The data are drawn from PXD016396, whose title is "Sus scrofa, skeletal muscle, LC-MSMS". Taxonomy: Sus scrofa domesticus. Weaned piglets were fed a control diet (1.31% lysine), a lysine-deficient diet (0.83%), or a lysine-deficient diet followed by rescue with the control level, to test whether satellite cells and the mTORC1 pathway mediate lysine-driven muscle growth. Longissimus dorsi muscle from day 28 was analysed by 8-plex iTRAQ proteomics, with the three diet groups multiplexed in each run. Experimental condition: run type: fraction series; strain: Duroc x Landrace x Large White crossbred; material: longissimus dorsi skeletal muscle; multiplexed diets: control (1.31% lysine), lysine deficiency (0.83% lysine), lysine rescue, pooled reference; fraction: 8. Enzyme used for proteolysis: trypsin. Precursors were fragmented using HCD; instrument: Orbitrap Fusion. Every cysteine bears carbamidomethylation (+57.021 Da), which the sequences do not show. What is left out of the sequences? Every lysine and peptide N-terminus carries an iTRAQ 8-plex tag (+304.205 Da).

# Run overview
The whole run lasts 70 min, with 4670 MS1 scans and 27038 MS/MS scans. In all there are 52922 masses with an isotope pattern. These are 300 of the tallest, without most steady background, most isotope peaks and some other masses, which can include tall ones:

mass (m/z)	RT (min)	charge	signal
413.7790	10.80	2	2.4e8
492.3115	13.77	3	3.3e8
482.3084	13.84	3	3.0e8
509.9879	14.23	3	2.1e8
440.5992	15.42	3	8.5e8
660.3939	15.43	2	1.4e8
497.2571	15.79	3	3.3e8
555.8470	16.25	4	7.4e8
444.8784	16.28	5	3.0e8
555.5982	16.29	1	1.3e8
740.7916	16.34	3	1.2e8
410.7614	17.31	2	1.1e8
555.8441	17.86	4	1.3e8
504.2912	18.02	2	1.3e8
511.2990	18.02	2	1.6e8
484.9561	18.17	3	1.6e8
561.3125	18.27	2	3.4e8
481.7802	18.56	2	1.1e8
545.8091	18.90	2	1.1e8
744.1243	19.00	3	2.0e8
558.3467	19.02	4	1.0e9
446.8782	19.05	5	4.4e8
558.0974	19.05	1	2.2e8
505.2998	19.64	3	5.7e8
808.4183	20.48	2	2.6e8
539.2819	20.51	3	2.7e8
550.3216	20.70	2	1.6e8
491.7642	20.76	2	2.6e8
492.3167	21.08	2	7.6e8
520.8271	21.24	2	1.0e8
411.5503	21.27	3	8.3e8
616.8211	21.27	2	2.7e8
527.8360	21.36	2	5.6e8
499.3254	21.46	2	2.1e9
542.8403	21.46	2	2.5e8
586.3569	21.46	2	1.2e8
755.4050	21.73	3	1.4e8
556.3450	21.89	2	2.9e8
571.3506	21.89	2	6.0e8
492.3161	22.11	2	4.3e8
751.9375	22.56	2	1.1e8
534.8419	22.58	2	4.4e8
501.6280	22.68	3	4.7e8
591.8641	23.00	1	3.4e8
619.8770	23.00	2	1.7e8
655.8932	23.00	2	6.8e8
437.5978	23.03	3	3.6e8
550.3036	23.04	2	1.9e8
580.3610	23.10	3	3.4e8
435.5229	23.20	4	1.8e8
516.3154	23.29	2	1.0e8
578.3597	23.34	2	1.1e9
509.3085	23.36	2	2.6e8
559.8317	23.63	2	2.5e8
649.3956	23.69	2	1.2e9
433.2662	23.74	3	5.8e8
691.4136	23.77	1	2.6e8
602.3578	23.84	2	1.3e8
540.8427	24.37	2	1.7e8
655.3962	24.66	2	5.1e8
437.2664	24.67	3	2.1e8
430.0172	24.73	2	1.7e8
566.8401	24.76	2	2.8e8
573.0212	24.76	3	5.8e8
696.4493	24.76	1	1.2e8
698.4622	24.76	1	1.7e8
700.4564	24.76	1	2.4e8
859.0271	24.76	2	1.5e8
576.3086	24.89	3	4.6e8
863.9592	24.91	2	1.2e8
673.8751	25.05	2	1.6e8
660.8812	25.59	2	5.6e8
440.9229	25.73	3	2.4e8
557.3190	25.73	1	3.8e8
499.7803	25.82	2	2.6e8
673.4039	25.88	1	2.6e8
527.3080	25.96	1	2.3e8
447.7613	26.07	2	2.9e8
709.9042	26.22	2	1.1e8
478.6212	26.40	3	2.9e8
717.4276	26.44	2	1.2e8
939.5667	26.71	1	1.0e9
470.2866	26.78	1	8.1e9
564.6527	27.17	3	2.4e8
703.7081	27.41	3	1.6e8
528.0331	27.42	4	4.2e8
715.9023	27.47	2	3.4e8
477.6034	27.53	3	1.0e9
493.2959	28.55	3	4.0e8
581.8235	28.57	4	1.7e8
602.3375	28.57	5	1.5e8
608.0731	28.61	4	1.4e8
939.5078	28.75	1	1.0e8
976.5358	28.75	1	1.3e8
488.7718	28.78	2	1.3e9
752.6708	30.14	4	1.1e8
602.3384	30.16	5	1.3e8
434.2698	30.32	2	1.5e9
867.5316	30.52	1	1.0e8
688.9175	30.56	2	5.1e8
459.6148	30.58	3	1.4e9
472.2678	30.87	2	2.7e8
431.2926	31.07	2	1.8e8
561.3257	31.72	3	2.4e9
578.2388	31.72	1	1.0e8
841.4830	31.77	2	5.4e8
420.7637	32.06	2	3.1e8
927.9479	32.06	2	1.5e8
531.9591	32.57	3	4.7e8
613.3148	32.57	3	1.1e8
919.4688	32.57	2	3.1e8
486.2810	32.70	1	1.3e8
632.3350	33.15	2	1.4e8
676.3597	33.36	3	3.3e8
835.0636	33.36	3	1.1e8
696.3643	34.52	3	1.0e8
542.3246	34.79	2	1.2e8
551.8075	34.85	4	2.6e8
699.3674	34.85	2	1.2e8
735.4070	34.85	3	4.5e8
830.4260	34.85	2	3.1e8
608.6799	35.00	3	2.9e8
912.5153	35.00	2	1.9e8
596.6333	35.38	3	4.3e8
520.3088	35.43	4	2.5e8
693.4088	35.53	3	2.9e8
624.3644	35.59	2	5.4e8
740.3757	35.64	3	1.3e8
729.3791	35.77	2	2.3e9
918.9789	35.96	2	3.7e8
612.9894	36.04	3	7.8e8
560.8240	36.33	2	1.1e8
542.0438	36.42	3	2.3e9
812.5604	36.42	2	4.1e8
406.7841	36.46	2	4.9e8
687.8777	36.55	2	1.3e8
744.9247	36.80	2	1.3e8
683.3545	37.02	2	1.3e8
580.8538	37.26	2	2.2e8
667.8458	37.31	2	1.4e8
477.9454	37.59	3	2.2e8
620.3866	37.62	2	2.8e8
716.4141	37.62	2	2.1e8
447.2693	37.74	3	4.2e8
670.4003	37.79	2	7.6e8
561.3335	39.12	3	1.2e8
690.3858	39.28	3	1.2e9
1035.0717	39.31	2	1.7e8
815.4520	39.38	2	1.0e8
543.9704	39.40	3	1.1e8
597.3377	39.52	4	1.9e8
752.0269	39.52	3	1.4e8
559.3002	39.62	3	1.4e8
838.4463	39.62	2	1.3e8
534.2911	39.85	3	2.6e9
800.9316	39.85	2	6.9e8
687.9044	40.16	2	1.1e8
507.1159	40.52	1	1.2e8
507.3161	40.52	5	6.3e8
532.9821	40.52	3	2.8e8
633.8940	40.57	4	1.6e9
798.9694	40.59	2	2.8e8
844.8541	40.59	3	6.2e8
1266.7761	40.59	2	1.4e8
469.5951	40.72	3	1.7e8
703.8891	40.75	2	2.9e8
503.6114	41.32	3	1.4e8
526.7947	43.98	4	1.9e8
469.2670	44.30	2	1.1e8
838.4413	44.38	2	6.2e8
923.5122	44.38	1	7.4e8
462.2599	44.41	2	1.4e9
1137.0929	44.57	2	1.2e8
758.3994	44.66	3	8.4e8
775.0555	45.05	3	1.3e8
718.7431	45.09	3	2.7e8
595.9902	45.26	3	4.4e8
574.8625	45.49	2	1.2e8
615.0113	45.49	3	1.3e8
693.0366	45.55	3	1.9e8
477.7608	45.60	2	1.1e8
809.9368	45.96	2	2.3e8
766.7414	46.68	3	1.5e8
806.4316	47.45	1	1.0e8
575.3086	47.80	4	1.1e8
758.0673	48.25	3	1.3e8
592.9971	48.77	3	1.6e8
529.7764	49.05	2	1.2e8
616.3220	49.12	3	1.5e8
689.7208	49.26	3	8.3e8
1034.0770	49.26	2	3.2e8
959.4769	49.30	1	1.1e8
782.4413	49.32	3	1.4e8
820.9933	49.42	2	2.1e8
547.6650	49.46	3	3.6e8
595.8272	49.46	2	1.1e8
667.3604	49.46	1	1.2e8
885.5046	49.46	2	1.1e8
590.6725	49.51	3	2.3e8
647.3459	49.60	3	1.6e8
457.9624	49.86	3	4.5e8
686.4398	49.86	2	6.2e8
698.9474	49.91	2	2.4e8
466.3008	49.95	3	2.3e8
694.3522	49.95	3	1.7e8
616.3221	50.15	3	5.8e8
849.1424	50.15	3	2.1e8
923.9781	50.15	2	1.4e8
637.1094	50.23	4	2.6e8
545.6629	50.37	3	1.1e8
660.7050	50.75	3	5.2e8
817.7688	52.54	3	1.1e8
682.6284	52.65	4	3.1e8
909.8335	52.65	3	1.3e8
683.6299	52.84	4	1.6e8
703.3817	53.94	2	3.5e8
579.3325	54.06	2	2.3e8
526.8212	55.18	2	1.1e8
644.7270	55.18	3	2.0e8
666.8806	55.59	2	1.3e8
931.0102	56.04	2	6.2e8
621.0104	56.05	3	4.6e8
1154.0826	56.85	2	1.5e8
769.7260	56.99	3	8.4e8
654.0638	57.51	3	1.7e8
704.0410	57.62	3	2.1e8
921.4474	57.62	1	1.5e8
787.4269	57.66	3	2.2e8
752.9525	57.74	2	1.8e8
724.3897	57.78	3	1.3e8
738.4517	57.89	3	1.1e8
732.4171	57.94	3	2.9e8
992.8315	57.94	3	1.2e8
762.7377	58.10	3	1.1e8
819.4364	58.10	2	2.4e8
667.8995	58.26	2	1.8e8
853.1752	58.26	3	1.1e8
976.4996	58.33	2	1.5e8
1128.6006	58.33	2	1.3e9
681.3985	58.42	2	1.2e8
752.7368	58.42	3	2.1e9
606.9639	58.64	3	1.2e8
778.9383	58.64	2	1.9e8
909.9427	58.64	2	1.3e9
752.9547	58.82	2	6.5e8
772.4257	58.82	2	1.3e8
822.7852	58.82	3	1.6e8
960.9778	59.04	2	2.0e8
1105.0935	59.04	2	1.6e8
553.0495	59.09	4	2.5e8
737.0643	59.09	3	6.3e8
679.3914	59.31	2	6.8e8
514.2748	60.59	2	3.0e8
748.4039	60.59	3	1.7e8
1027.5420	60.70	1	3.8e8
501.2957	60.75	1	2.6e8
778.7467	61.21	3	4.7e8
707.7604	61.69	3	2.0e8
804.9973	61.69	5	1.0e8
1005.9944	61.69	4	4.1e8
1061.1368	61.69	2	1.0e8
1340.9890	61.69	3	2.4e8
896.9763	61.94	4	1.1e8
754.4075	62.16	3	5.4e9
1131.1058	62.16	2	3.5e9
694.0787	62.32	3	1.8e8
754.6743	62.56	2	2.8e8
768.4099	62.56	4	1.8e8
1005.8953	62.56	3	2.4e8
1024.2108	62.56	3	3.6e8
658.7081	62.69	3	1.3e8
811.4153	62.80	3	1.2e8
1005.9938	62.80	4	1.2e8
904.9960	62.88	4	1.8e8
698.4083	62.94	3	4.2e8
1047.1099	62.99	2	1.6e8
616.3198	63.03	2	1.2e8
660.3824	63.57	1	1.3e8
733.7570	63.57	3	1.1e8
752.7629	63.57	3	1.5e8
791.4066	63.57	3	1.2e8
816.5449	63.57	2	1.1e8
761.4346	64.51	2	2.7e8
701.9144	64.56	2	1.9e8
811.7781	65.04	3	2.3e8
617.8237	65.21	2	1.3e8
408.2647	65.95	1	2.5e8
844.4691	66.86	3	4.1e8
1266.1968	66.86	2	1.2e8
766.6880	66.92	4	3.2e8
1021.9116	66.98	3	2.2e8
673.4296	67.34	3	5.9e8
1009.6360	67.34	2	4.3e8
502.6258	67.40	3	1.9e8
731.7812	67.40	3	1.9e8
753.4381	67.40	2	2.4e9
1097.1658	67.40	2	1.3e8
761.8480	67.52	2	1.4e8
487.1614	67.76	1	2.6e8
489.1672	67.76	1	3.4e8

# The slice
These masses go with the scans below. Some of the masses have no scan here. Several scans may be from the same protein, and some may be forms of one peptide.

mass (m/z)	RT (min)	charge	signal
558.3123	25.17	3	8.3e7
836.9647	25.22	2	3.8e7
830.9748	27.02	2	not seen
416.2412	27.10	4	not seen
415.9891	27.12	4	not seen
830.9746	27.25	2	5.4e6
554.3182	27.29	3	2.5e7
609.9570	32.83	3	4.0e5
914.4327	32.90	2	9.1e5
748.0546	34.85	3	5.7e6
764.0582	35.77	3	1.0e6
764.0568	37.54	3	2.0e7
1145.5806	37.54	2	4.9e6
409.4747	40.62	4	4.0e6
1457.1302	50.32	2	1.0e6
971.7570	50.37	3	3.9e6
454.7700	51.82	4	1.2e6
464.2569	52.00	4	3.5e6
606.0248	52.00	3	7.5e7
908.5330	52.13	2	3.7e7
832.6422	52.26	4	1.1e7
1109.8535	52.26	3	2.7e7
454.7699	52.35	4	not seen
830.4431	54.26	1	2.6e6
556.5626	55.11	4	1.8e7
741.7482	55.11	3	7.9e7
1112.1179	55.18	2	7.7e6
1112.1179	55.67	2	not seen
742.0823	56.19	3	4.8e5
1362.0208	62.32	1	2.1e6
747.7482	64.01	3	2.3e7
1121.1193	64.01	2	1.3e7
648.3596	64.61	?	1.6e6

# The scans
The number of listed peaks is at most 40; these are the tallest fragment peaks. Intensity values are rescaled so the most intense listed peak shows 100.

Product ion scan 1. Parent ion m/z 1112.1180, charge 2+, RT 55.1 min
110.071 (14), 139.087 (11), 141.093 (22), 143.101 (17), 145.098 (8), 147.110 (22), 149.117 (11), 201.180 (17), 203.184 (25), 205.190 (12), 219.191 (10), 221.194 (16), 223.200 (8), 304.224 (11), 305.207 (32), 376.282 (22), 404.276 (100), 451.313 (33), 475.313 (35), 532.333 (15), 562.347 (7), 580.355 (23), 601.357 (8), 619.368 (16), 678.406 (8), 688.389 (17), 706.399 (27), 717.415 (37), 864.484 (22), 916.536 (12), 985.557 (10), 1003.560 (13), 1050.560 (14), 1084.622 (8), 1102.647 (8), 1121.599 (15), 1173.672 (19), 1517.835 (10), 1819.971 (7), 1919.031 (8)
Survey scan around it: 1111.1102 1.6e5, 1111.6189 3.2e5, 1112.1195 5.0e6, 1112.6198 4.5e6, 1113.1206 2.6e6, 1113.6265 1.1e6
Best hit: VAGSSPISVAWFHEK (confident, 99%)
Peaks accounted for:
  110.071 imm(H)
  376.282 a1
  404.276 b1
  451.313 y1
  475.313 b2
  532.333 b3
  562.347 y2-H2O
  580.355 y2
  601.357 b4-H2O
  619.368 b4
  678.406 a5
  688.389 b5-H2O
  706.399 b5
  717.415 y3
  864.484 y4
  916.536 b7
  985.557 b8-H2O
  1003.560 b8
  1050.560 y5
  1084.622 b9-H2O
  1121.599 y6
  1173.672 b10
  1517.835 y10
  1819.971 y14

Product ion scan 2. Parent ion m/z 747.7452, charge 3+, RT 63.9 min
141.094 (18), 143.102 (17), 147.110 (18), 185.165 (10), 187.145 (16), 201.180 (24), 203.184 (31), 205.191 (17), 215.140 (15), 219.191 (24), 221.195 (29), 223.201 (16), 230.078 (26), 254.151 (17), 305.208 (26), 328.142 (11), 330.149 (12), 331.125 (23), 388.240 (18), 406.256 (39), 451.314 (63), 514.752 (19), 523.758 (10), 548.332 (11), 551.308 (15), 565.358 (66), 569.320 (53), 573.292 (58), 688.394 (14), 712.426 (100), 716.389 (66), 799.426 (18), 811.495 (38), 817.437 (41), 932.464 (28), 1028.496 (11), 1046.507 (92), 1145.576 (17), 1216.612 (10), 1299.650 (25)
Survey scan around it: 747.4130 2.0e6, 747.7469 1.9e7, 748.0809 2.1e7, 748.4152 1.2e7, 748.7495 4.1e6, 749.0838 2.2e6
Best hit: TYFTN(deam)NVATLVFNK (probable, 95%)
Peaks accounted for:
  187.145 int TL-CO
  215.140 int TL
  230.078 int N(deam)N
  331.125 int TN(deam)N
  406.256 b1
  451.314 y1
  548.332 y2-NH3
  551.308 b2-H2O
  565.358 y2
  569.320 b2
  688.394 a3
  712.426 y3
  716.389 b3
  799.426 b4-H2O
  811.495 y4
  817.437 b4
  932.464 b5
  1028.496 b6-H2O
  1046.507 b6
  1145.576 b7
  1216.612 b8
  1299.650 b9-H2O

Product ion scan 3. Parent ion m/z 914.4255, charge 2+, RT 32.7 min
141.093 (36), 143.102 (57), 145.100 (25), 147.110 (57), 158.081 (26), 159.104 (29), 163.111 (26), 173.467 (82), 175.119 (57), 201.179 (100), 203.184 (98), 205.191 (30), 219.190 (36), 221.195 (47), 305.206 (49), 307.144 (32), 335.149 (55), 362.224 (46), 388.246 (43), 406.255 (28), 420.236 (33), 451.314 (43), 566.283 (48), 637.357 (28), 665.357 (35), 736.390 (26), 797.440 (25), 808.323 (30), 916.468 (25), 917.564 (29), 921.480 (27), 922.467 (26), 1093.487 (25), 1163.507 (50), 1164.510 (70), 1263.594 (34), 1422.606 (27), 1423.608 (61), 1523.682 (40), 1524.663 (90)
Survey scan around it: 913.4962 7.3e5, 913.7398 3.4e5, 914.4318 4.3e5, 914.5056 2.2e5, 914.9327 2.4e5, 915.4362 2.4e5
Best hit: TCVAANVAGSEECR (confident, 99%)
Peaks accounted for:
  175.119 y1
  335.149 y2
  406.255 b1
  566.283 b2
  637.357 a3
  665.357 b3
  736.390 b4
  808.323 y7
  921.480 b6
  1163.507 y11
  1164.510 y11 isotope
  1422.606 y13

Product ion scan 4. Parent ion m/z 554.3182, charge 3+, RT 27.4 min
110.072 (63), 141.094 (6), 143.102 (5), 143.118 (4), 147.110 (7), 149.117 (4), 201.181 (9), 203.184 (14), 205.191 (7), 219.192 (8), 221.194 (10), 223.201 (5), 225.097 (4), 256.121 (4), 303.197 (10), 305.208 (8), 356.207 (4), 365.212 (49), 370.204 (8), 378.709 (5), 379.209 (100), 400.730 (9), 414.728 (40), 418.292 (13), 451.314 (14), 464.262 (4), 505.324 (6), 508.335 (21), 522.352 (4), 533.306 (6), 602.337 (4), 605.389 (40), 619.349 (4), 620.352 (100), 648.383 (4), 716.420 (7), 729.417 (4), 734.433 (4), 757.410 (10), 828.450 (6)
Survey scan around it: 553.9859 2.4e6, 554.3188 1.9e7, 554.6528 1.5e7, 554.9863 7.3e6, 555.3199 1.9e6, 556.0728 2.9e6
Best hit: LSDHAVEPGK (confident, 99%)
Peaks accounted for:
  110.072 imm(H)
  303.197 y3++
  370.204 b4-H2O++
  379.209 b4++
  414.728 b5++
  418.292 b1
  451.314 y1
  464.262 b6++
  505.324 b2
  508.335 y2
  602.337 b3-H2O
  605.389 y3
  620.352 b3
  716.420 y4-H2O
  729.417 a4
  734.433 y4
  757.410 b4
  828.450 b5

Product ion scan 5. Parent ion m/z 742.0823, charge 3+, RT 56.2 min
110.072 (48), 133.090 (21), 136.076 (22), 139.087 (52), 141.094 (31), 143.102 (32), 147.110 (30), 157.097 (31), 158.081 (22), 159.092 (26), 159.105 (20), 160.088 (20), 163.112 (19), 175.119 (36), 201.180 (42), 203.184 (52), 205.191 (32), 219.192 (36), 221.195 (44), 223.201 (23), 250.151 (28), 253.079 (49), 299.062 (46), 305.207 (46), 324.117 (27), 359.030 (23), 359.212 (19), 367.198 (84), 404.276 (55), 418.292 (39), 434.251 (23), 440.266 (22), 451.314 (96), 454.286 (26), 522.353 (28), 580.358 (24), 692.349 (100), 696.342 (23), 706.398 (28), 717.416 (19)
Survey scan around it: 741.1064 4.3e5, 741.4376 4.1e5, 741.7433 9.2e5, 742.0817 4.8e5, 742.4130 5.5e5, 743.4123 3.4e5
Best hit: VAGSSPISVAWFHEK selected as M+1 (likely, 65%) / other (unlikely, 35%)
Peaks accounted for:
  110.072 imm(H)
  159.092 imm(W)
  359.212 y3++
  404.276 b1
  451.314 y1
  580.358 y2
  706.398 b5
  717.416 y3

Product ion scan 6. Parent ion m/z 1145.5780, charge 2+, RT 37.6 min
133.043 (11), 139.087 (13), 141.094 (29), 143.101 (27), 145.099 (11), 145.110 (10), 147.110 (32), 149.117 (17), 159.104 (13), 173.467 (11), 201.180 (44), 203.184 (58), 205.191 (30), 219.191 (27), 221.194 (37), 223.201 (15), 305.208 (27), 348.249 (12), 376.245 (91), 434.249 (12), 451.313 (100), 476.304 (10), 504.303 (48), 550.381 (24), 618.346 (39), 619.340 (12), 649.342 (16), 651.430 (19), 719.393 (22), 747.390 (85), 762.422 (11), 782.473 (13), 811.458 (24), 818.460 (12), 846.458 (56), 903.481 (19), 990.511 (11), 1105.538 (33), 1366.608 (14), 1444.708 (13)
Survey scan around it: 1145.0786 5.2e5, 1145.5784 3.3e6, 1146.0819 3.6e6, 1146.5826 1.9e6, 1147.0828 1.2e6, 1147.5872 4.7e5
Best hit: AQNEVGSDTCICTVK (confident, 99%)
Peaks accounted for:
  133.043 imm(C(cam))
  348.249 a1
  376.245 b1
  451.313 y1
  476.304 a2
  504.303 b2
  550.381 y2
  618.346 b3
  651.430 y3
  719.393 a4
  747.390 b4
  811.458 y4
  818.460 a5
  846.458 b5
  903.481 b6
  990.511 b7
  1105.538 b8
  1366.608 b10
  1444.708 y10

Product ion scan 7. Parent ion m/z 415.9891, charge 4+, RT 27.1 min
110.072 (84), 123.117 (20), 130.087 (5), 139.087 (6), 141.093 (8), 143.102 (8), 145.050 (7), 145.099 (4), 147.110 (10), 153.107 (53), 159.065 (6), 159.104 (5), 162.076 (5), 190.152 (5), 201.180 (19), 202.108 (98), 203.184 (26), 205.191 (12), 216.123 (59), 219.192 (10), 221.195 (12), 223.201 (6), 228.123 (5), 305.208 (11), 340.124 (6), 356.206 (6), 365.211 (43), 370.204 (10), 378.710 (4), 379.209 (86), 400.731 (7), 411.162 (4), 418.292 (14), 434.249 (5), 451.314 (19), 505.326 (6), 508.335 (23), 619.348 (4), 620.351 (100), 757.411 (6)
Same neutral mass as scan 4, at another charge and at about the same time. Recurring here: scan 4's b1, b2, b3, b4, b4++, y1 and y2.
Best hit: LSDHAVEPGK (confident, 99%)
Peaks accounted for:
  110.072 imm(H)
  305.208 tag ion
  340.124 int SDH
  370.204 b4-H2O++
  379.209 b4++
  411.162 int SDHA
  418.292 b1
  451.314 y1
  505.326 b2
  508.335 y2
  620.351 b3
  757.411 b4

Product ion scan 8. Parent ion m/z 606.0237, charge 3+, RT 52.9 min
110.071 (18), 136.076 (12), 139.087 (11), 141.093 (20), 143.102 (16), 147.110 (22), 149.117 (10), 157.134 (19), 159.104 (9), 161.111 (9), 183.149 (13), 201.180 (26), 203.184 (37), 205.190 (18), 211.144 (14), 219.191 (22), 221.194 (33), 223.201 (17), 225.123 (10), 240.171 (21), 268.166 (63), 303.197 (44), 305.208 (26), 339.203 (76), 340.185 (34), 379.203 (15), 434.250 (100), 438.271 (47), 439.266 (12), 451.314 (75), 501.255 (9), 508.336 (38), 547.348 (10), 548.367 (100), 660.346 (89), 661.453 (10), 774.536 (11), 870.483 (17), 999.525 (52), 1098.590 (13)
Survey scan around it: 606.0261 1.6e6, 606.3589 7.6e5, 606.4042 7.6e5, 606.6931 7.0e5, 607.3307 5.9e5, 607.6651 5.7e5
Best hit: EPEPLEVLPGK (confident, 99%)
Peaks accounted for:
  268.166 int LPG
  303.197 y3++
  305.208 tag ion
  340.185 int EPL
  434.250 b1
  451.314 y1
  508.336 y2
  660.346 b3
  870.483 b5
  999.525 b6
  1098.590 b7

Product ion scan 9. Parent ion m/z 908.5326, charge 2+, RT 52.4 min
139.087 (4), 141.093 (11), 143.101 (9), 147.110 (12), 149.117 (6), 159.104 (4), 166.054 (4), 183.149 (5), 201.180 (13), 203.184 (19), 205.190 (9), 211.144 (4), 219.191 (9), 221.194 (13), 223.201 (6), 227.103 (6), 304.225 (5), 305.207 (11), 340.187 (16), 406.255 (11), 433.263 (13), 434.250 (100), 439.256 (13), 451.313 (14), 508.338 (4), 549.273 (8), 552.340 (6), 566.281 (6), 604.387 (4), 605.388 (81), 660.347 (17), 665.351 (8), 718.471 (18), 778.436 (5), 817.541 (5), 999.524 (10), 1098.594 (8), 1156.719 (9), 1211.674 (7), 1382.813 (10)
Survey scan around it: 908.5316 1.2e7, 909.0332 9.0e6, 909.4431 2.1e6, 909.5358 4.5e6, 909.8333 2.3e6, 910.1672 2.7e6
The same neutral mass as scan 8, in a different charge state. Recurring here: that scan's b1, b3, b6, b7, y1 and y2.
Best hit: EPEPLEVLPGK (confident, 99%)
Peaks accounted for:
  183.149 int PL-CO
  211.144 int PL
  227.103 int PE
  340.187 int EPL
  406.255 a1
  434.250 b1
  439.256 int PLEV
  451.313 y1
  508.338 y2
  552.340 int PLEVL
  566.281 int PEPLE
  605.388 y3
  660.347 b3
  665.351 int PEPLEV
  718.471 y4
  817.541 y5
  999.524 b6
  1098.594 b7
  1156.719 y8
  1211.674 b8
  1382.813 y10

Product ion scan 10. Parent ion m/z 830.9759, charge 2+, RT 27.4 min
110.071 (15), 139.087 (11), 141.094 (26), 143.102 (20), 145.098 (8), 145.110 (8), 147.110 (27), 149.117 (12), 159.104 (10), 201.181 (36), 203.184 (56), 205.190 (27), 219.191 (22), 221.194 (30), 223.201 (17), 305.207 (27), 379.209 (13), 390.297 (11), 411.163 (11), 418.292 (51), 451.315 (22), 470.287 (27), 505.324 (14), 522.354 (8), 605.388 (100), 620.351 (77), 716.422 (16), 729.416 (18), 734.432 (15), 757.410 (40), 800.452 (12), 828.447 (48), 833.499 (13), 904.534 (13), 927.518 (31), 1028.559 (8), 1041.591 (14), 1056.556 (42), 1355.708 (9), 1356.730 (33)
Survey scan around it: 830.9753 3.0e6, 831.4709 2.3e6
The same neutral mass as scan 4, at another charge and at about the same time. Recurring here: scan 4's b1, b2, b3, b4, b5, y1, y3 and y4.
Best hit: LSDHAVEPGK (confident, 99%)
Peaks accounted for:
  110.071 imm(H)
  390.297 a1
  411.163 int SDHA
  418.292 b1
  451.315 y1
  505.324 b2
  605.388 y3
  620.351 b3
  716.422 y4-H2O
  729.416 a4
  734.432 y4
  757.410 b4
  800.452 a5
  828.447 b5
  833.499 y5
  904.534 y6
  927.518 b6
  1028.559 a7
  1041.591 y7
  1056.556 b7

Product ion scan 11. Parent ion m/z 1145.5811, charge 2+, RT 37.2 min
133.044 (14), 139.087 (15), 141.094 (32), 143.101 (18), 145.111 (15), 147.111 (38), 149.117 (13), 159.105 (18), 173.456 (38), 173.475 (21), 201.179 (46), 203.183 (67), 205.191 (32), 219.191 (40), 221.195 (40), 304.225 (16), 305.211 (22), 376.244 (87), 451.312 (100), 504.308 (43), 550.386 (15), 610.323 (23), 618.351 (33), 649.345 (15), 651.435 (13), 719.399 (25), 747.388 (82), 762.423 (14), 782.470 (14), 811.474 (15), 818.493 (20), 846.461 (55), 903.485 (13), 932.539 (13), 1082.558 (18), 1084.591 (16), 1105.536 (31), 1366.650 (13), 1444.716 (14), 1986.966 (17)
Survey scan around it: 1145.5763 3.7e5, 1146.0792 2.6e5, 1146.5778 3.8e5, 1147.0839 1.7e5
The same precursor as scan 6 and at about the same time. Shared peaks include that scan's b5, b6, b8, y1, y2, y3, y4 and y10.
Best hit: AQNEVGSDTCICTVK (confident, 99%)
Peaks accounted for:
  133.044 imm(C(cam))
  305.211 tag ion
  376.244 b1
  451.312 y1
  504.308 b2
  550.386 y2
  618.351 b3
  651.435 y3
  719.399 a4
  747.388 b4
  811.474 y4
  846.461 b5
  903.485 b6
  1084.591 y6
  1105.536 b8
  1444.716 y10

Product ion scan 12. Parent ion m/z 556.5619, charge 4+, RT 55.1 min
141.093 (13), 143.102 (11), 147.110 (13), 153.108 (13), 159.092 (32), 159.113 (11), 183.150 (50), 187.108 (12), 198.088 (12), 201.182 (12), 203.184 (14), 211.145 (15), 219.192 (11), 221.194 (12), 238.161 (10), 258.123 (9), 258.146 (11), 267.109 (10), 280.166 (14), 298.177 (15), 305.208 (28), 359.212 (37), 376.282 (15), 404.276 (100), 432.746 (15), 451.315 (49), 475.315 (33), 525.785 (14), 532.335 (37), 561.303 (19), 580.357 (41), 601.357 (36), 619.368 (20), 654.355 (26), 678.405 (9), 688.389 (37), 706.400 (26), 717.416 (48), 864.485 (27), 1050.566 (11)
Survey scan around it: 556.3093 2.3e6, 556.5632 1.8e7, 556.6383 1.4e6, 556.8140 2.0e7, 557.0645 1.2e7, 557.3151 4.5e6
The same neutral mass as scan 1, in a different charge state and at about the same time. Recurring here: scan 1's b3, b4, b5, y1, y2, y3, y4 and y5.
Best hit: VAGSSPISVAWFHEK (confident, 99%)
Peaks accounted for:
  159.092 imm(W)
  159.113 int SV-CO
  183.150 int PI-CO
  187.108 int SV
  211.145 int PI
  258.123 int AW
  267.109 int HE
  280.166 int SPI-H2O
  298.177 int SPI
  359.212 y3++
  376.282 a1
  404.276 b1
  432.746 y4++
  451.315 y1
  475.315 b2
  525.785 y5++
  532.335 b3
  561.303 y6++
  580.357 y2
  601.357 b4-H2O
  619.368 b4
  654.355 y8++
  678.405 a5
  688.389 b5-H2O
  706.400 b5
  717.416 y3
  864.485 y4
  1050.566 y5

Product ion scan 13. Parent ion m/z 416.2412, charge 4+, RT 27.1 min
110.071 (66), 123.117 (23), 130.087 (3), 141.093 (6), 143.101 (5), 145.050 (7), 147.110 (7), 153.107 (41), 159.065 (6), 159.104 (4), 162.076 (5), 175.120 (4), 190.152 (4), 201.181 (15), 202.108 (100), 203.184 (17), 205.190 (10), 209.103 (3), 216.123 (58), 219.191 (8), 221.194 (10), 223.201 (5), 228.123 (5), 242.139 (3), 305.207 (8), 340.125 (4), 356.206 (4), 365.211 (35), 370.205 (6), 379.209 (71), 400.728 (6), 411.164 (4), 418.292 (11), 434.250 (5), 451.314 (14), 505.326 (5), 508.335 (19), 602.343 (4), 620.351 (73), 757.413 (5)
Best hit: LSDHAVEPGK selected as M+1 (confident, 99%)
Peaks accounted for:
  110.071 imm(H)
  340.125 int SDH
  370.205 b4-H2O++
  379.209 b4++
  418.292 b1
  451.314 y1
  505.326 b2
  508.335 y2
  602.343 b3-H2O
  620.351 b3
  757.413 b4

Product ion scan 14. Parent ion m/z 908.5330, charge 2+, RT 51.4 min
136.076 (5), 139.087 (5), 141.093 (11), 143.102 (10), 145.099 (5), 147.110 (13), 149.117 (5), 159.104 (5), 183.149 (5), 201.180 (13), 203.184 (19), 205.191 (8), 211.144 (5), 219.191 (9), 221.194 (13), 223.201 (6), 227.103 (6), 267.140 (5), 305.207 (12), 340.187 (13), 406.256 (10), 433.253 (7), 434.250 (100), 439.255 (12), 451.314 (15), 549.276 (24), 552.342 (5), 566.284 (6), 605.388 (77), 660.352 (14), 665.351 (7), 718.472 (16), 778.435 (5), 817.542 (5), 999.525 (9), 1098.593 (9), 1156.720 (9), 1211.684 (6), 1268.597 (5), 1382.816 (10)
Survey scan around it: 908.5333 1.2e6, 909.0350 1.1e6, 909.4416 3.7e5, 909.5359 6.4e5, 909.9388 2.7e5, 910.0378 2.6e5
The same precursor as scan 9. Recurring here: that scan's b7, b8, y1, y3, y4, y5, y8 and y10.
Best hit: EPEPLEVLPGK (confident, 99%)
Peaks accounted for:
  183.149 int PL-CO
  211.144 int PL
  227.103 int PE
  340.187 int EPL
  406.256 a1
  434.250 b1
  439.255 int PLEV
  451.314 y1
  566.284 int PEPLE
  605.388 y3
  660.352 b3
  665.351 int PEPLEV
  718.472 y4
  817.542 y5
  999.525 b6
  1098.593 b7
  1156.720 y8
  1211.684 b8
  1382.816 y10

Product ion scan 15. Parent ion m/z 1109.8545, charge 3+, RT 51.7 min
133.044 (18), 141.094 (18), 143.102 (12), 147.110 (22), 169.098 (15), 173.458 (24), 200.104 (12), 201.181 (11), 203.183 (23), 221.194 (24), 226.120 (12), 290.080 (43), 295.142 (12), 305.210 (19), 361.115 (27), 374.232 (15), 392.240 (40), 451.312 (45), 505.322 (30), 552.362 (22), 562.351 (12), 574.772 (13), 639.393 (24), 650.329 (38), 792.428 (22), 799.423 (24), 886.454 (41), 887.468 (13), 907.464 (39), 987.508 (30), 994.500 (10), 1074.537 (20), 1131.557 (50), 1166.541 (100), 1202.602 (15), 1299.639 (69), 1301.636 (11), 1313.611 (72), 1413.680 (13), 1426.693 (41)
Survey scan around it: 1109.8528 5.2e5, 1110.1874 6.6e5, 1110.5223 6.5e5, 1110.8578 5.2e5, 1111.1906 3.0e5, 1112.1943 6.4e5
Best hit: SLGTEDSGDFICEAQNPAGSTSCSTK (confident, 99%)
Peaks accounted for:
  133.044 imm(C(cam))
  169.098 int PA
  200.104 int AQ
  290.080 int CE
  305.210 tag ion
  361.115 int CEA
  392.240 b1
  451.312 y1
  505.322 b2
  552.362 y2
  562.351 b3
  639.393 y3
  650.329 y10++
  792.428 b5
  799.423 y4
  886.454 y5
  907.464 b6
  987.508 y6
  994.500 b7
  1074.537 y7
  1131.557 y8
  1166.541 b9
  1202.602 y9
  1299.639 y10
  1313.611 b10
  1413.680 y11
  1426.693 b11

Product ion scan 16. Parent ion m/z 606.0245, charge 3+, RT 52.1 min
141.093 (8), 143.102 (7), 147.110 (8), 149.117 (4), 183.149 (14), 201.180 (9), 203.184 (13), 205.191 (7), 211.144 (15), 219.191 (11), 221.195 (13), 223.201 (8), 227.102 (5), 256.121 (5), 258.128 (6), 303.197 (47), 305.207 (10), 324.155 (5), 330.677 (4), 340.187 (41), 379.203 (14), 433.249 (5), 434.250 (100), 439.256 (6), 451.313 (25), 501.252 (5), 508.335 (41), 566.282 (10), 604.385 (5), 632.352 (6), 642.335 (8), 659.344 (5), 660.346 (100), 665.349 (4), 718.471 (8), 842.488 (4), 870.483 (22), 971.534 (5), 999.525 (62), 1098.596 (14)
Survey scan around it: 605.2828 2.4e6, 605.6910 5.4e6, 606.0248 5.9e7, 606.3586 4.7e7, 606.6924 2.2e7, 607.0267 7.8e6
The same neutral mass as scan 14, at another charge. The peaks in common include that scan's b1, b3, b6, b7, y1 and y4.
Best hit: EPEPLEVLPGK (confident, 99%)
Peaks accounted for:
  183.149 int PL-CO
  211.144 int PL
  227.102 int PE
  303.197 y3++
  324.155 int PEP
  340.187 int EPL
  434.250 b1
  451.313 y1
  508.335 y2
  566.282 int PEPLE
  632.352 a3
  642.335 b3-H2O
  660.346 b3
  665.349 int PEPLEV
  718.471 y4
  842.488 a5
  870.483 b5
  971.534 a6
  999.525 b6
  1098.596 b7

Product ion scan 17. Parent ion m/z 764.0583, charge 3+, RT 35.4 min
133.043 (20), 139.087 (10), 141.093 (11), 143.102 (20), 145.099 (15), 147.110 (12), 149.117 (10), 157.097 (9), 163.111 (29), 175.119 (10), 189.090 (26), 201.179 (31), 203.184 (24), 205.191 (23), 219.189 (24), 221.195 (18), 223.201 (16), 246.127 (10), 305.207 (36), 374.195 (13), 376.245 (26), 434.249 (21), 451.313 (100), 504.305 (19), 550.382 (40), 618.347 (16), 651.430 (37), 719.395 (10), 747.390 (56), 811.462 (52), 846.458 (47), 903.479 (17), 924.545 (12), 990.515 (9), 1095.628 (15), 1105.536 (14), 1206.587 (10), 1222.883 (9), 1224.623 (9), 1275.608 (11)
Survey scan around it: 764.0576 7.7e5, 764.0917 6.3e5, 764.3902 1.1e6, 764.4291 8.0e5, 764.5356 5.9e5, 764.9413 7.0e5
Same neutral mass as scan 11, at another charge, but 2 min earlier. The peaks in common include that scan's b4, b5, b6, b8, y1, y2, y3 and y4.
Best hit: AQNEVGSDTCICTVK (confident, 99%)
Peaks accounted for:
  133.043 imm(C(cam))
  157.097 int VG
  376.245 b1
  451.313 y1
  504.305 b2
  550.382 y2
  618.347 b3
  651.430 y3
  719.395 a4
  747.390 b4
  811.462 y4
  846.458 b5
  903.479 b6
  924.545 y5
  990.515 b7
  1105.536 b8
  1206.587 b9

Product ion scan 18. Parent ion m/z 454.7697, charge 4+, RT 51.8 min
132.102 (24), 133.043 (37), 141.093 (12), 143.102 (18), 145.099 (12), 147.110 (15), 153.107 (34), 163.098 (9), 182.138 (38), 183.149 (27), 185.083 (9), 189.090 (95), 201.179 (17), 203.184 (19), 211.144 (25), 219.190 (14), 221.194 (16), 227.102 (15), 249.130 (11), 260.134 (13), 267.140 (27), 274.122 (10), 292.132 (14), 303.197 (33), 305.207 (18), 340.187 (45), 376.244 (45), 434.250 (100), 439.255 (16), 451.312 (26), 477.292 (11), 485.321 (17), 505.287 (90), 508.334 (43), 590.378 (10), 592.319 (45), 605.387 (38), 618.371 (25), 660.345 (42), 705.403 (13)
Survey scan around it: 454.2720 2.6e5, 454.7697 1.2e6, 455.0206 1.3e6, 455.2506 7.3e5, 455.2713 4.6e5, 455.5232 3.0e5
Same neutral mass as scan 8, at another charge. The peaks in common include scan 8's b1, b3, y1, y2 and y3++.
Best hit: EPEPLEVLPGK (confident, 99%)
Peaks accounted for:
  303.197 y3++
  305.207 tag ion
  434.250 b1
  451.312 y1
  508.334 y2
  605.387 y3
  660.345 b3

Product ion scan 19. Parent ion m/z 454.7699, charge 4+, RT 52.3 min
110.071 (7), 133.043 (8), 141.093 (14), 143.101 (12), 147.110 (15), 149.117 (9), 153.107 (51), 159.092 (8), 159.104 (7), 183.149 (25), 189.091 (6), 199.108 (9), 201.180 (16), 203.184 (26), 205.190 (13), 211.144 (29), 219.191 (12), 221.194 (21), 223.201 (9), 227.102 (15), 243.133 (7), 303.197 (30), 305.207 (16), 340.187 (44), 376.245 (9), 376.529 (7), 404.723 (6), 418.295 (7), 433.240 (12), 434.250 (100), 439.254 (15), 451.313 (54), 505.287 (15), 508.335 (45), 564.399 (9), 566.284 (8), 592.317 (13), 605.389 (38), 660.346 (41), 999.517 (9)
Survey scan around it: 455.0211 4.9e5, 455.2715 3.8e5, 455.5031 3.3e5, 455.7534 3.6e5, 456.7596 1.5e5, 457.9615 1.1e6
The same neutral mass as scan 9, in a different charge state and at about the same time. Shared peaks include that scan's b1, b3, b6, y1, y2 and y3.
Best hit: EPEPLEVLPGK (confident, 99%)
Peaks accounted for:
  303.197 y3++
  305.207 tag ion
  434.250 b1
  439.254 int PLEV
  451.313 y1
  508.335 y2
  605.389 y3
  660.346 b3
  999.517 b6

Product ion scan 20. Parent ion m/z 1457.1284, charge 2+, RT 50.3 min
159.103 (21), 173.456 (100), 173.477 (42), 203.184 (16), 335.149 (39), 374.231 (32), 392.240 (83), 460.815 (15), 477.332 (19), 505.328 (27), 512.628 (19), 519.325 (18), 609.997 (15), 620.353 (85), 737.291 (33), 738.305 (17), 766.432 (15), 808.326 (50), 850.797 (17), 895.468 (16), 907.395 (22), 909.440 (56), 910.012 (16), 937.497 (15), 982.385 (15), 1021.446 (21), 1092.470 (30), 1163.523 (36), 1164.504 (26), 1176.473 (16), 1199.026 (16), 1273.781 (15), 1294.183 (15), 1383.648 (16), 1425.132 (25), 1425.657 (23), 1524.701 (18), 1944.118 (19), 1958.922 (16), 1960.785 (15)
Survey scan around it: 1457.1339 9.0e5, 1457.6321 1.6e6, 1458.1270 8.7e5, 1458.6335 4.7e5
Relative to scan 3, this peptide measures about 1085.41 Da heavier. The peaks in common include that scan's y2, y7 and y11.
Best hit: SLDSSDM(ox)GNYTCVAANVAGSEECR (probable, 90%)
Peaks accounted for:
  335.149 y2
  392.240 b1
  477.332 a2
  505.328 b2
  620.353 b3
  737.291 y6
  808.326 y7
  907.395 y8
  909.440 b6
  1021.446 y9
  1092.470 y10
  1163.523 y11
  1425.132 precursor-CH4SO++

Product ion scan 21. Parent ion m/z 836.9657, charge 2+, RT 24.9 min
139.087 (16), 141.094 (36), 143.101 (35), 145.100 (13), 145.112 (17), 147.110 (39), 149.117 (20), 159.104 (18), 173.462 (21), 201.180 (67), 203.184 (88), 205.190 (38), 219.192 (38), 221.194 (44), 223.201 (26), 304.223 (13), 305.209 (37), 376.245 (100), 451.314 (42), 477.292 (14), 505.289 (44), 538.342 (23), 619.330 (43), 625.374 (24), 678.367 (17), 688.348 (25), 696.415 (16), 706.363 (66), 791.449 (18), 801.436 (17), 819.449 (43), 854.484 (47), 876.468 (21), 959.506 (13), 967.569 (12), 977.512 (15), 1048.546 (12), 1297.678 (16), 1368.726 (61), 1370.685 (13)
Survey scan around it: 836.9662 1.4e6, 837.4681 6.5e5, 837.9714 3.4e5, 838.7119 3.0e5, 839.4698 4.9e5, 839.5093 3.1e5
Best hit: AENSIGTASSK (confident, 99%)
Peaks accounted for:
  305.209 tag ion
  376.245 b1
  451.314 y1
  477.292 a2
  505.289 b2
  538.342 y2
  619.330 b3
  625.374 y3
  678.367 a4
  688.348 b4-H2O
  696.415 y4
  706.363 b4
  791.449 a5
  801.436 b5-H2O
  819.449 b5
  854.484 y6
  876.468 b6
  959.506 b7-H2O
  967.569 y7
  977.512 b7
  1048.546 b8
  1297.678 y10

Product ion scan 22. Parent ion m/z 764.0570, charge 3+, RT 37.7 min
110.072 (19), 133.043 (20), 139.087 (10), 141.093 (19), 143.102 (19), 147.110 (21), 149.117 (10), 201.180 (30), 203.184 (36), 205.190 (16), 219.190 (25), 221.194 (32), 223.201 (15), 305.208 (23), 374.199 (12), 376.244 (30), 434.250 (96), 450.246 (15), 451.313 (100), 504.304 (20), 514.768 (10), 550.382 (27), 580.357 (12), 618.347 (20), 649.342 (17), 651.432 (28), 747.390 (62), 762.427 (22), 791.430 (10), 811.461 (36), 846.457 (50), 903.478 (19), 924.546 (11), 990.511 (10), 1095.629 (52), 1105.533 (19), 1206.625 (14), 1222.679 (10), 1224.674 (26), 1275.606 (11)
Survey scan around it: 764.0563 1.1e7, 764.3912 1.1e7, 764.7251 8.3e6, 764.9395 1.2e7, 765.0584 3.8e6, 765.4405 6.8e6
Same neutral mass as scan 11, in a different charge state and at about the same time. The peaks in common include scan 11's b4, b5, b6, b8, y1, y2, y3 and y4.
Best hit: AQNEVGSDTCICTVK (confident, 99%)
Peaks accounted for:
  133.043 imm(C(cam))
  376.244 b1
  451.313 y1
  504.304 b2
  550.382 y2
  618.347 b3
  651.432 y3
  747.390 b4
  811.461 y4
  846.457 b5
  903.478 b6
  924.546 y5
  990.511 b7
  1105.533 b8

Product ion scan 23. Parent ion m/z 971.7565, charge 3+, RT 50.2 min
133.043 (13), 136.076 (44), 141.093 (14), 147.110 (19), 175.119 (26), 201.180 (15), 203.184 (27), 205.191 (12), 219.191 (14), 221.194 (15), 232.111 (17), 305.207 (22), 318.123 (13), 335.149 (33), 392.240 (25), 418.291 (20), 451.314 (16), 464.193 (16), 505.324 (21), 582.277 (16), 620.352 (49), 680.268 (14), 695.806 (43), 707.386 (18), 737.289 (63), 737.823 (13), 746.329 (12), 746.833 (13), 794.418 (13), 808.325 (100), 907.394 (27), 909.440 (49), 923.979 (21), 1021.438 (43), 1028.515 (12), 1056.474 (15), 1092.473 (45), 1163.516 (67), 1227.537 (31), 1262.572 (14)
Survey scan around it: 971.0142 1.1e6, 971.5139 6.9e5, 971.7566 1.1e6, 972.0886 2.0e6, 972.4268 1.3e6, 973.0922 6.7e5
The same neutral mass as scan 20, at another charge and at about the same time. Recurring here: scan 20's b6, y2, y6, y7, y8, y9, y10 and y11.
Best hit: SLDSSDM(ox)GNYTCVAANVAGSEECR (confident, 99%)
Peaks accounted for:
  133.043 imm(C(cam))
  136.076 imm(Y)
  175.119 y1
  318.123 y2-NH3
  335.149 y2
  392.240 b1
  464.193 y3
  505.324 b2
  620.352 b3
  680.268 y5
  707.386 b4
  737.289 y6
  794.418 b5
  808.325 y7
  907.394 y8
  909.440 b6
  1021.438 y9
  1056.474 b7
  1092.473 y10
  1163.516 y11
  1227.537 b9
  1262.572 y12

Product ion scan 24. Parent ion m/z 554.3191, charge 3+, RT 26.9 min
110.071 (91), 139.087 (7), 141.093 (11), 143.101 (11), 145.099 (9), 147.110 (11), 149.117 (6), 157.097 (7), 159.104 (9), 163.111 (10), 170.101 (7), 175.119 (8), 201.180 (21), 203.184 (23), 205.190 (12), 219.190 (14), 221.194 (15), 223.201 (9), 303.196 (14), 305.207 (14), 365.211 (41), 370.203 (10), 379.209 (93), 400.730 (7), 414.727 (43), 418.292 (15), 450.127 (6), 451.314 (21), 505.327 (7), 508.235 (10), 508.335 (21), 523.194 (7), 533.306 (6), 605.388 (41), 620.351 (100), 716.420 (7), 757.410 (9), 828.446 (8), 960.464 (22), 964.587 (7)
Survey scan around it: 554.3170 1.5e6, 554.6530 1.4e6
The same neutral mass as scan 10, in a different charge state. Shared peaks include scan 10's b1, b2, b3, b4, b5, y1 and y3.
Best hit: LSDHAVEPGK (confident, 99%)
Peaks accounted for:
  110.071 imm(H)
  303.196 y3++
  370.203 b4-H2O++
  379.209 b4++
  414.727 b5++
  418.292 b1
  451.314 y1
  505.327 b2
  508.335 y2
  605.388 y3
  620.351 b3
  716.420 y4-H2O
  757.410 b4
  828.446 b5

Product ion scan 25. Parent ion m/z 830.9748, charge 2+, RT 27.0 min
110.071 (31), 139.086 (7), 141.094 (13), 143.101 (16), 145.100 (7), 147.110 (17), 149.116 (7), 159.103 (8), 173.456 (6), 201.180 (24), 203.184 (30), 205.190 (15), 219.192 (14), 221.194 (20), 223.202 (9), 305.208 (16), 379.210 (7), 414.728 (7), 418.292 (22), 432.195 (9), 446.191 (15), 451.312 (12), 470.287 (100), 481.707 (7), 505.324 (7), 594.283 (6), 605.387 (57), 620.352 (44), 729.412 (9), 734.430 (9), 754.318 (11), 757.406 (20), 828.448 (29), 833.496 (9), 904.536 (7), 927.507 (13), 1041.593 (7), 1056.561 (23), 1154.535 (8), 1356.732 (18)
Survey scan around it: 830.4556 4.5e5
Same neutral mass as scan 24, at another charge and at about the same time. Shared peaks include that scan's b1, b2, b3, b4, b5, b5++, y1 and y3.
Best hit: LSDHAVEPGK (confident, 99%)
Peaks accounted for:
  110.071 imm(H)
  305.208 tag ion
  414.728 b5++
  418.292 b1
  451.312 y1
  505.324 b2
  605.387 y3
  620.352 b3
  729.412 a4
  734.430 y4
  757.406 b4
  828.448 b5
  833.496 y5
  904.536 y6
  927.507 b6
  1041.593 y7
  1056.561 b7

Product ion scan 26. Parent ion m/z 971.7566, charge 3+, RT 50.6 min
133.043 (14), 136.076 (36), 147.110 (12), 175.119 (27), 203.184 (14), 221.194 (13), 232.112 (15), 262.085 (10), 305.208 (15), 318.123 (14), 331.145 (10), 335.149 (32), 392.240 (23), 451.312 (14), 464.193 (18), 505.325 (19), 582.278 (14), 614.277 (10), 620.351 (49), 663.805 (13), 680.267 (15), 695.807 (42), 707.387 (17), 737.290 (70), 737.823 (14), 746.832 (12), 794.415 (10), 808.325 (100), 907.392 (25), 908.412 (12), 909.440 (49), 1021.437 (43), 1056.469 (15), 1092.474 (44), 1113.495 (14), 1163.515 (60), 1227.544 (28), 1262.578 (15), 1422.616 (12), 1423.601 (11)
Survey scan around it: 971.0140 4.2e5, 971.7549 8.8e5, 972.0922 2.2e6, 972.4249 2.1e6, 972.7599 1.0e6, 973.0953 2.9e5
The same precursor as scan 23 and at about the same time. Shared peaks include scan 23's y5, y6, y7, y8, y9, y10, y11 and y12.
Best hit: SLDSSDM(ox)GNYTCVAANVAGSEECR (confident, 99%)
Peaks accounted for:
  133.043 imm(C(cam))
  136.076 imm(Y)
  175.119 y1
  262.085 int TC
  318.123 y2-NH3
  331.145 int CVA
  335.149 y2
  392.240 b1
  464.193 y3
  505.325 b2
  620.351 b3
  680.267 y5
  707.387 b4
  737.290 y6
  794.415 b5
  808.325 y7
  907.392 y8
  909.440 b6
  1021.437 y9
  1056.469 b7
  1092.474 y10
  1113.495 b8
  1163.515 y11
  1227.544 b9
  1262.578 y12
  1422.616 y13

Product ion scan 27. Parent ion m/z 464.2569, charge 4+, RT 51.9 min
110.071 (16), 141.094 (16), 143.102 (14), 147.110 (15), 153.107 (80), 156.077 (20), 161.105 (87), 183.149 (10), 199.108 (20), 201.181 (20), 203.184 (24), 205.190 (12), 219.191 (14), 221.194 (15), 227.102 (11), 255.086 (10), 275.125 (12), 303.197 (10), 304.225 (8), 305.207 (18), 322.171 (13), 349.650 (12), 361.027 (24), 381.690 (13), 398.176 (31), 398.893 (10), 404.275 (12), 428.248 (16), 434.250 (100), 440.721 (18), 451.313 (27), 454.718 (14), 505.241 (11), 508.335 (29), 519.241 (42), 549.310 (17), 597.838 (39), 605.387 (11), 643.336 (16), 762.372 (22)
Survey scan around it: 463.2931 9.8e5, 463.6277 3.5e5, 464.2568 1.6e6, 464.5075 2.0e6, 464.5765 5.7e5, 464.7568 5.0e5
Best hit: not identified

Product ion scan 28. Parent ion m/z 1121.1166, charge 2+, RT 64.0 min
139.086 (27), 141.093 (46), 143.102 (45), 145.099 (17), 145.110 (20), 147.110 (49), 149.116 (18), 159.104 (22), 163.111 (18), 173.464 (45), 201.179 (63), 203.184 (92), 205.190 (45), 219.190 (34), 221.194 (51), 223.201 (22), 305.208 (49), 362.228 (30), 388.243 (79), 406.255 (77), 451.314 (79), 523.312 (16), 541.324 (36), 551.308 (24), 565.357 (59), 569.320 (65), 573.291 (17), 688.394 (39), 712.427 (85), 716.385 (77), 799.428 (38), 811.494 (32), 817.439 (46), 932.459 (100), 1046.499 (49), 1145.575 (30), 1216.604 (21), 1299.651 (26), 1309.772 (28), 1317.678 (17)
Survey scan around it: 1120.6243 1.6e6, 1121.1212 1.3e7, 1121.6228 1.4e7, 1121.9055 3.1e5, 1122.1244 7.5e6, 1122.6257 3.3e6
Same neutral mass as scan 2, at another charge and at about the same time. Recurring here: scan 2's b5, b6, b7, b8, y1, y2, y3 and y4.
Best hit: TYFTN(deam)NVATLVFNK (confident, 99%)
Peaks accounted for:
  406.255 b1
  451.314 y1
  541.324 a2
  551.308 b2-H2O
  565.357 y2
  569.320 b2
  688.394 a3
  712.427 y3
  716.385 b3
  799.428 b4-H2O
  811.494 y4
  817.439 b4
  932.459 b5
  1046.499 b6
  1145.575 b7
  1216.604 b8
  1299.651 b9-H2O
  1309.772 y9
  1317.678 b9

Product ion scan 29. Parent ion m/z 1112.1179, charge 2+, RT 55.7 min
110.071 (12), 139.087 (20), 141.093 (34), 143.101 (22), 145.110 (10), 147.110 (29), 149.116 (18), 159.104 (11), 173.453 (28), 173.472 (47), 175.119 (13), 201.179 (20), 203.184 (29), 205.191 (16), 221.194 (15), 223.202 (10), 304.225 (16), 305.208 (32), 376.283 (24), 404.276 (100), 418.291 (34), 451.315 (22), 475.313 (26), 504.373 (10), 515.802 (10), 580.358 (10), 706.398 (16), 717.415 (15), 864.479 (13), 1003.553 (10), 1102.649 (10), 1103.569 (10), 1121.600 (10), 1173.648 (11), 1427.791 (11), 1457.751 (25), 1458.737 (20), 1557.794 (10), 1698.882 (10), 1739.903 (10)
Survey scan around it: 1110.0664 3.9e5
The same precursor as scan 1. Shared peaks include that scan's b5, b8, b10, y1, y2, y3, y4 and y6.
Best hit: VAGSSPISVAWFHEK (confident, 99%)
Peaks accounted for:
  110.071 imm(H)
  305.208 tag ion
  376.283 a1
  404.276 b1
  451.315 y1
  475.313 b2
  580.358 y2
  706.398 b5
  717.415 y3
  864.479 y4
  1003.553 b8
  1102.649 b9
  1103.569 y6-H2O
  1121.600 y6
  1173.648 b10

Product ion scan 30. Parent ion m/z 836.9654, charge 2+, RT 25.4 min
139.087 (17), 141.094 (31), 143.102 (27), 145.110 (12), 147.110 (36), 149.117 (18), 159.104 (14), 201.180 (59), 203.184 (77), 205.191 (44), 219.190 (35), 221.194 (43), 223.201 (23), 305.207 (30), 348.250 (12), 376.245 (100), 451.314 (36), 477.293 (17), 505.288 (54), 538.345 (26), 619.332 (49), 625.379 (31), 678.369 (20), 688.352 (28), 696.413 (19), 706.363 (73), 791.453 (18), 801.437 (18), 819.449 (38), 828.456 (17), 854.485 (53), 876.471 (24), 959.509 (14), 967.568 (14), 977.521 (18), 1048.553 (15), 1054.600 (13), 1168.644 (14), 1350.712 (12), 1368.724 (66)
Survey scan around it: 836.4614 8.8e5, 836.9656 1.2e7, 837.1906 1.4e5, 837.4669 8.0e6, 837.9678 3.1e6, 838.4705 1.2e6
The same precursor as scan 21 and at about the same time. The peaks in common include scan 21's b7, b8, y1, y2, y3, y4, y6 and y7.
Best hit: AENSIGTASSK (confident, 99%)
Peaks accounted for:
  348.250 a1
  376.245 b1
  451.314 y1
  477.293 a2
  505.288 b2
  538.345 y2
  619.332 b3
  625.379 y3
  678.369 a4
  688.352 b4-H2O
  696.413 y4
  706.363 b4
  791.453 a5
  801.437 b5-H2O
  819.449 b5
  828.456 precursor-NH3++
  854.485 y6
  876.471 b6
  959.509 b7-H2O
  967.568 y7
  977.521 b7
  1048.553 b8
  1054.600 y8
  1168.644 y9

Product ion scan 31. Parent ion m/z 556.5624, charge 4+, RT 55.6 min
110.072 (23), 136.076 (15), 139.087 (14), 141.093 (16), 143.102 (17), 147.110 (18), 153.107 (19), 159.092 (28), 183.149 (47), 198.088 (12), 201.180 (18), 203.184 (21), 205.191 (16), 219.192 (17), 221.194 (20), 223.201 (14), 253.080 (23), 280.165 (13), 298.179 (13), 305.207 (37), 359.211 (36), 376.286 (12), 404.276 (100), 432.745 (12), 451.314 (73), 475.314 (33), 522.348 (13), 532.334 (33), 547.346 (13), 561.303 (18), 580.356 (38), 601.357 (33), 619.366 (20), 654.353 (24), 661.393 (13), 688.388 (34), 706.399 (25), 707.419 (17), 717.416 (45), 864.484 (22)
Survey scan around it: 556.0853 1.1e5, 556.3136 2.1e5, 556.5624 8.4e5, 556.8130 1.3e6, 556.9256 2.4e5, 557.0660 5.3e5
The same neutral mass as scan 29, at another charge and at about the same time. Recurring here: scan 29's b1, b2, b5, y1, y2, y3 and y4.
Best hit: VAGSSPISVAWFHEK (confident, 99%)
Peaks accounted for:
  110.072 imm(H)
  159.092 imm(W)
  359.211 y3++
  376.286 a1
  404.276 b1
  432.745 y4++
  451.314 y1
  475.314 b2
  532.334 b3
  561.303 y6++
  580.356 y2
  601.357 b4-H2O
  619.366 b4
  654.353 y8++
  688.388 b5-H2O
  706.399 b5
  717.416 y3
  864.484 y4

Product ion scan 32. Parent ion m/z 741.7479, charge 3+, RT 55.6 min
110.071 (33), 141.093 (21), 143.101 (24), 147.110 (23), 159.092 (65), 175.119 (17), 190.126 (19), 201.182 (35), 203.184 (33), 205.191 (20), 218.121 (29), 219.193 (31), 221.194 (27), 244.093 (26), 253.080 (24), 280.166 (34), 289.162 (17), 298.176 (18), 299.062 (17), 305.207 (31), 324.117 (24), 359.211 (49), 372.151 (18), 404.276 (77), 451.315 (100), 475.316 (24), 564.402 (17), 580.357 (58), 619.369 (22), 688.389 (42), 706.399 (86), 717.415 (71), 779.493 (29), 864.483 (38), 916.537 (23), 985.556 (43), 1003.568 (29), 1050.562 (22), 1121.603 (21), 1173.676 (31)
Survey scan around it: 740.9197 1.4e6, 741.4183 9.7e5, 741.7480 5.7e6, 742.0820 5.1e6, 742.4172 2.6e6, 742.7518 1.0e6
The same neutral mass as scan 1, in a different charge state. The peaks in common include scan 1's b8, b10, y1, y2, y3, y4, y5 and y6.
Best hit: VAGSSPISVAWFHEK (confident, 99%)
Peaks accounted for:
  110.071 imm(H)
  159.092 imm(W)
  280.166 int SPI-H2O
  298.176 int SPI
  359.211 y3++
  404.276 b1
  451.315 y1
  475.316 b2
  580.357 y2
  619.369 b4
  688.389 b5-H2O
  706.399 b5
  717.415 y3
  864.483 y4
  916.537 b7
  985.556 b8-H2O
  1003.568 b8
  1050.562 y5
  1121.603 y6
  1173.676 b10

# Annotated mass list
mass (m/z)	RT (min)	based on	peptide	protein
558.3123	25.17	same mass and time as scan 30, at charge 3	AENSIGTASSK	Titin (A0A480SN35)
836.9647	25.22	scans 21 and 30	AENSIGTASSK	Titin (A0A480SN35)
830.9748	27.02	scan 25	LSDHAVEPGK	Titin (A0A480SN35)
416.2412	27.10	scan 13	LSDHAVEPGK selected as M+1	Titin (A0A480SN35)
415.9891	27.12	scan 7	LSDHAVEPGK	Titin (A0A480SN35)
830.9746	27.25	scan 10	LSDHAVEPGK	Titin (A0A480SN35)
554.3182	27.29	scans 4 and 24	LSDHAVEPGK	Titin (A0A480SN35)
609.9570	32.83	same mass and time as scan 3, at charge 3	TCVAANVAGSEECR	Titin (A0A480SN35)
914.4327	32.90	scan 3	TCVAANVAGSEECR	Titin (A0A480SN35)
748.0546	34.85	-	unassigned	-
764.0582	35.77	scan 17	AQNEVGSDTCICTVK	Titin (A0A480SN35)
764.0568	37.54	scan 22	AQNEVGSDTCICTVK	Titin (A0A480SN35)
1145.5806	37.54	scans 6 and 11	AQNEVGSDTCICTVK	Titin (A0A480SN35)
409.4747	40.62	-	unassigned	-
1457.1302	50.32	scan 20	SLDSSDM(ox)GNYTCVAANVAGSEECR	Titin (A0A480SN35)
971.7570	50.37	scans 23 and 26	SLDSSDM(ox)GNYTCVAANVAGSEECR	Titin (A0A480SN35)
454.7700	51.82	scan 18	EPEPLEVLPGK	Titin (A0A480SN35)
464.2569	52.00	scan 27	unassigned	-
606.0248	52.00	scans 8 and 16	EPEPLEVLPGK	Titin (A0A480SN35)
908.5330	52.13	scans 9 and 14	EPEPLEVLPGK	Titin (A0A480SN35)
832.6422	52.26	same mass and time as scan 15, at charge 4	SLGTEDSGDFICEAQNPAGSTSCSTK	Titin (A0A480SN35)
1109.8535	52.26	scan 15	SLGTEDSGDFICEAQNPAGSTSCSTK	Titin (A0A480SN35)
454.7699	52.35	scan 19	EPEPLEVLPGK	Titin (A0A480SN35)
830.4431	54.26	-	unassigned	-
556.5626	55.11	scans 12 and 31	VAGSSPISVAWFHEK	Titin (A0A480SN35)
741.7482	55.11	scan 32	VAGSSPISVAWFHEK	Titin (A0A480SN35)
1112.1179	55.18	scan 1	VAGSSPISVAWFHEK	Titin (A0A480SN35)
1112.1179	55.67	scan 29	VAGSSPISVAWFHEK	Titin (A0A480SN35)
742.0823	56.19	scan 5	VAGSSPISVAWFHEK selected as M+1 (uncertain)	Titin (A0A480SN35), if the peptide is right
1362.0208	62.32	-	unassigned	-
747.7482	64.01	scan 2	TYFTN(deam)NVATLVFNK	Titin (A0A480SN35)
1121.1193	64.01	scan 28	TYFTN(deam)NVATLVFNK	Titin (A0A480SN35)
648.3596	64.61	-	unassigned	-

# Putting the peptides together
- Scans 1, 2, 3, 4, 6, 7, 8, 9, 10, 11, 12, 13, 14, 15, 16, 17, 18, 19, 20, 21, 22, 23, 24, 25, 26, 28, 29, 30, 31 and 32: 9 peptides of Titin (A0A480SN35). These scans cover residues 952-977, 1058-1072, 1290-1304, 1328-1351, 1365-1375, 1459-1468, 1594-1607 and 1620-1630 of its 28113 residues. Scan 5 may belong here too.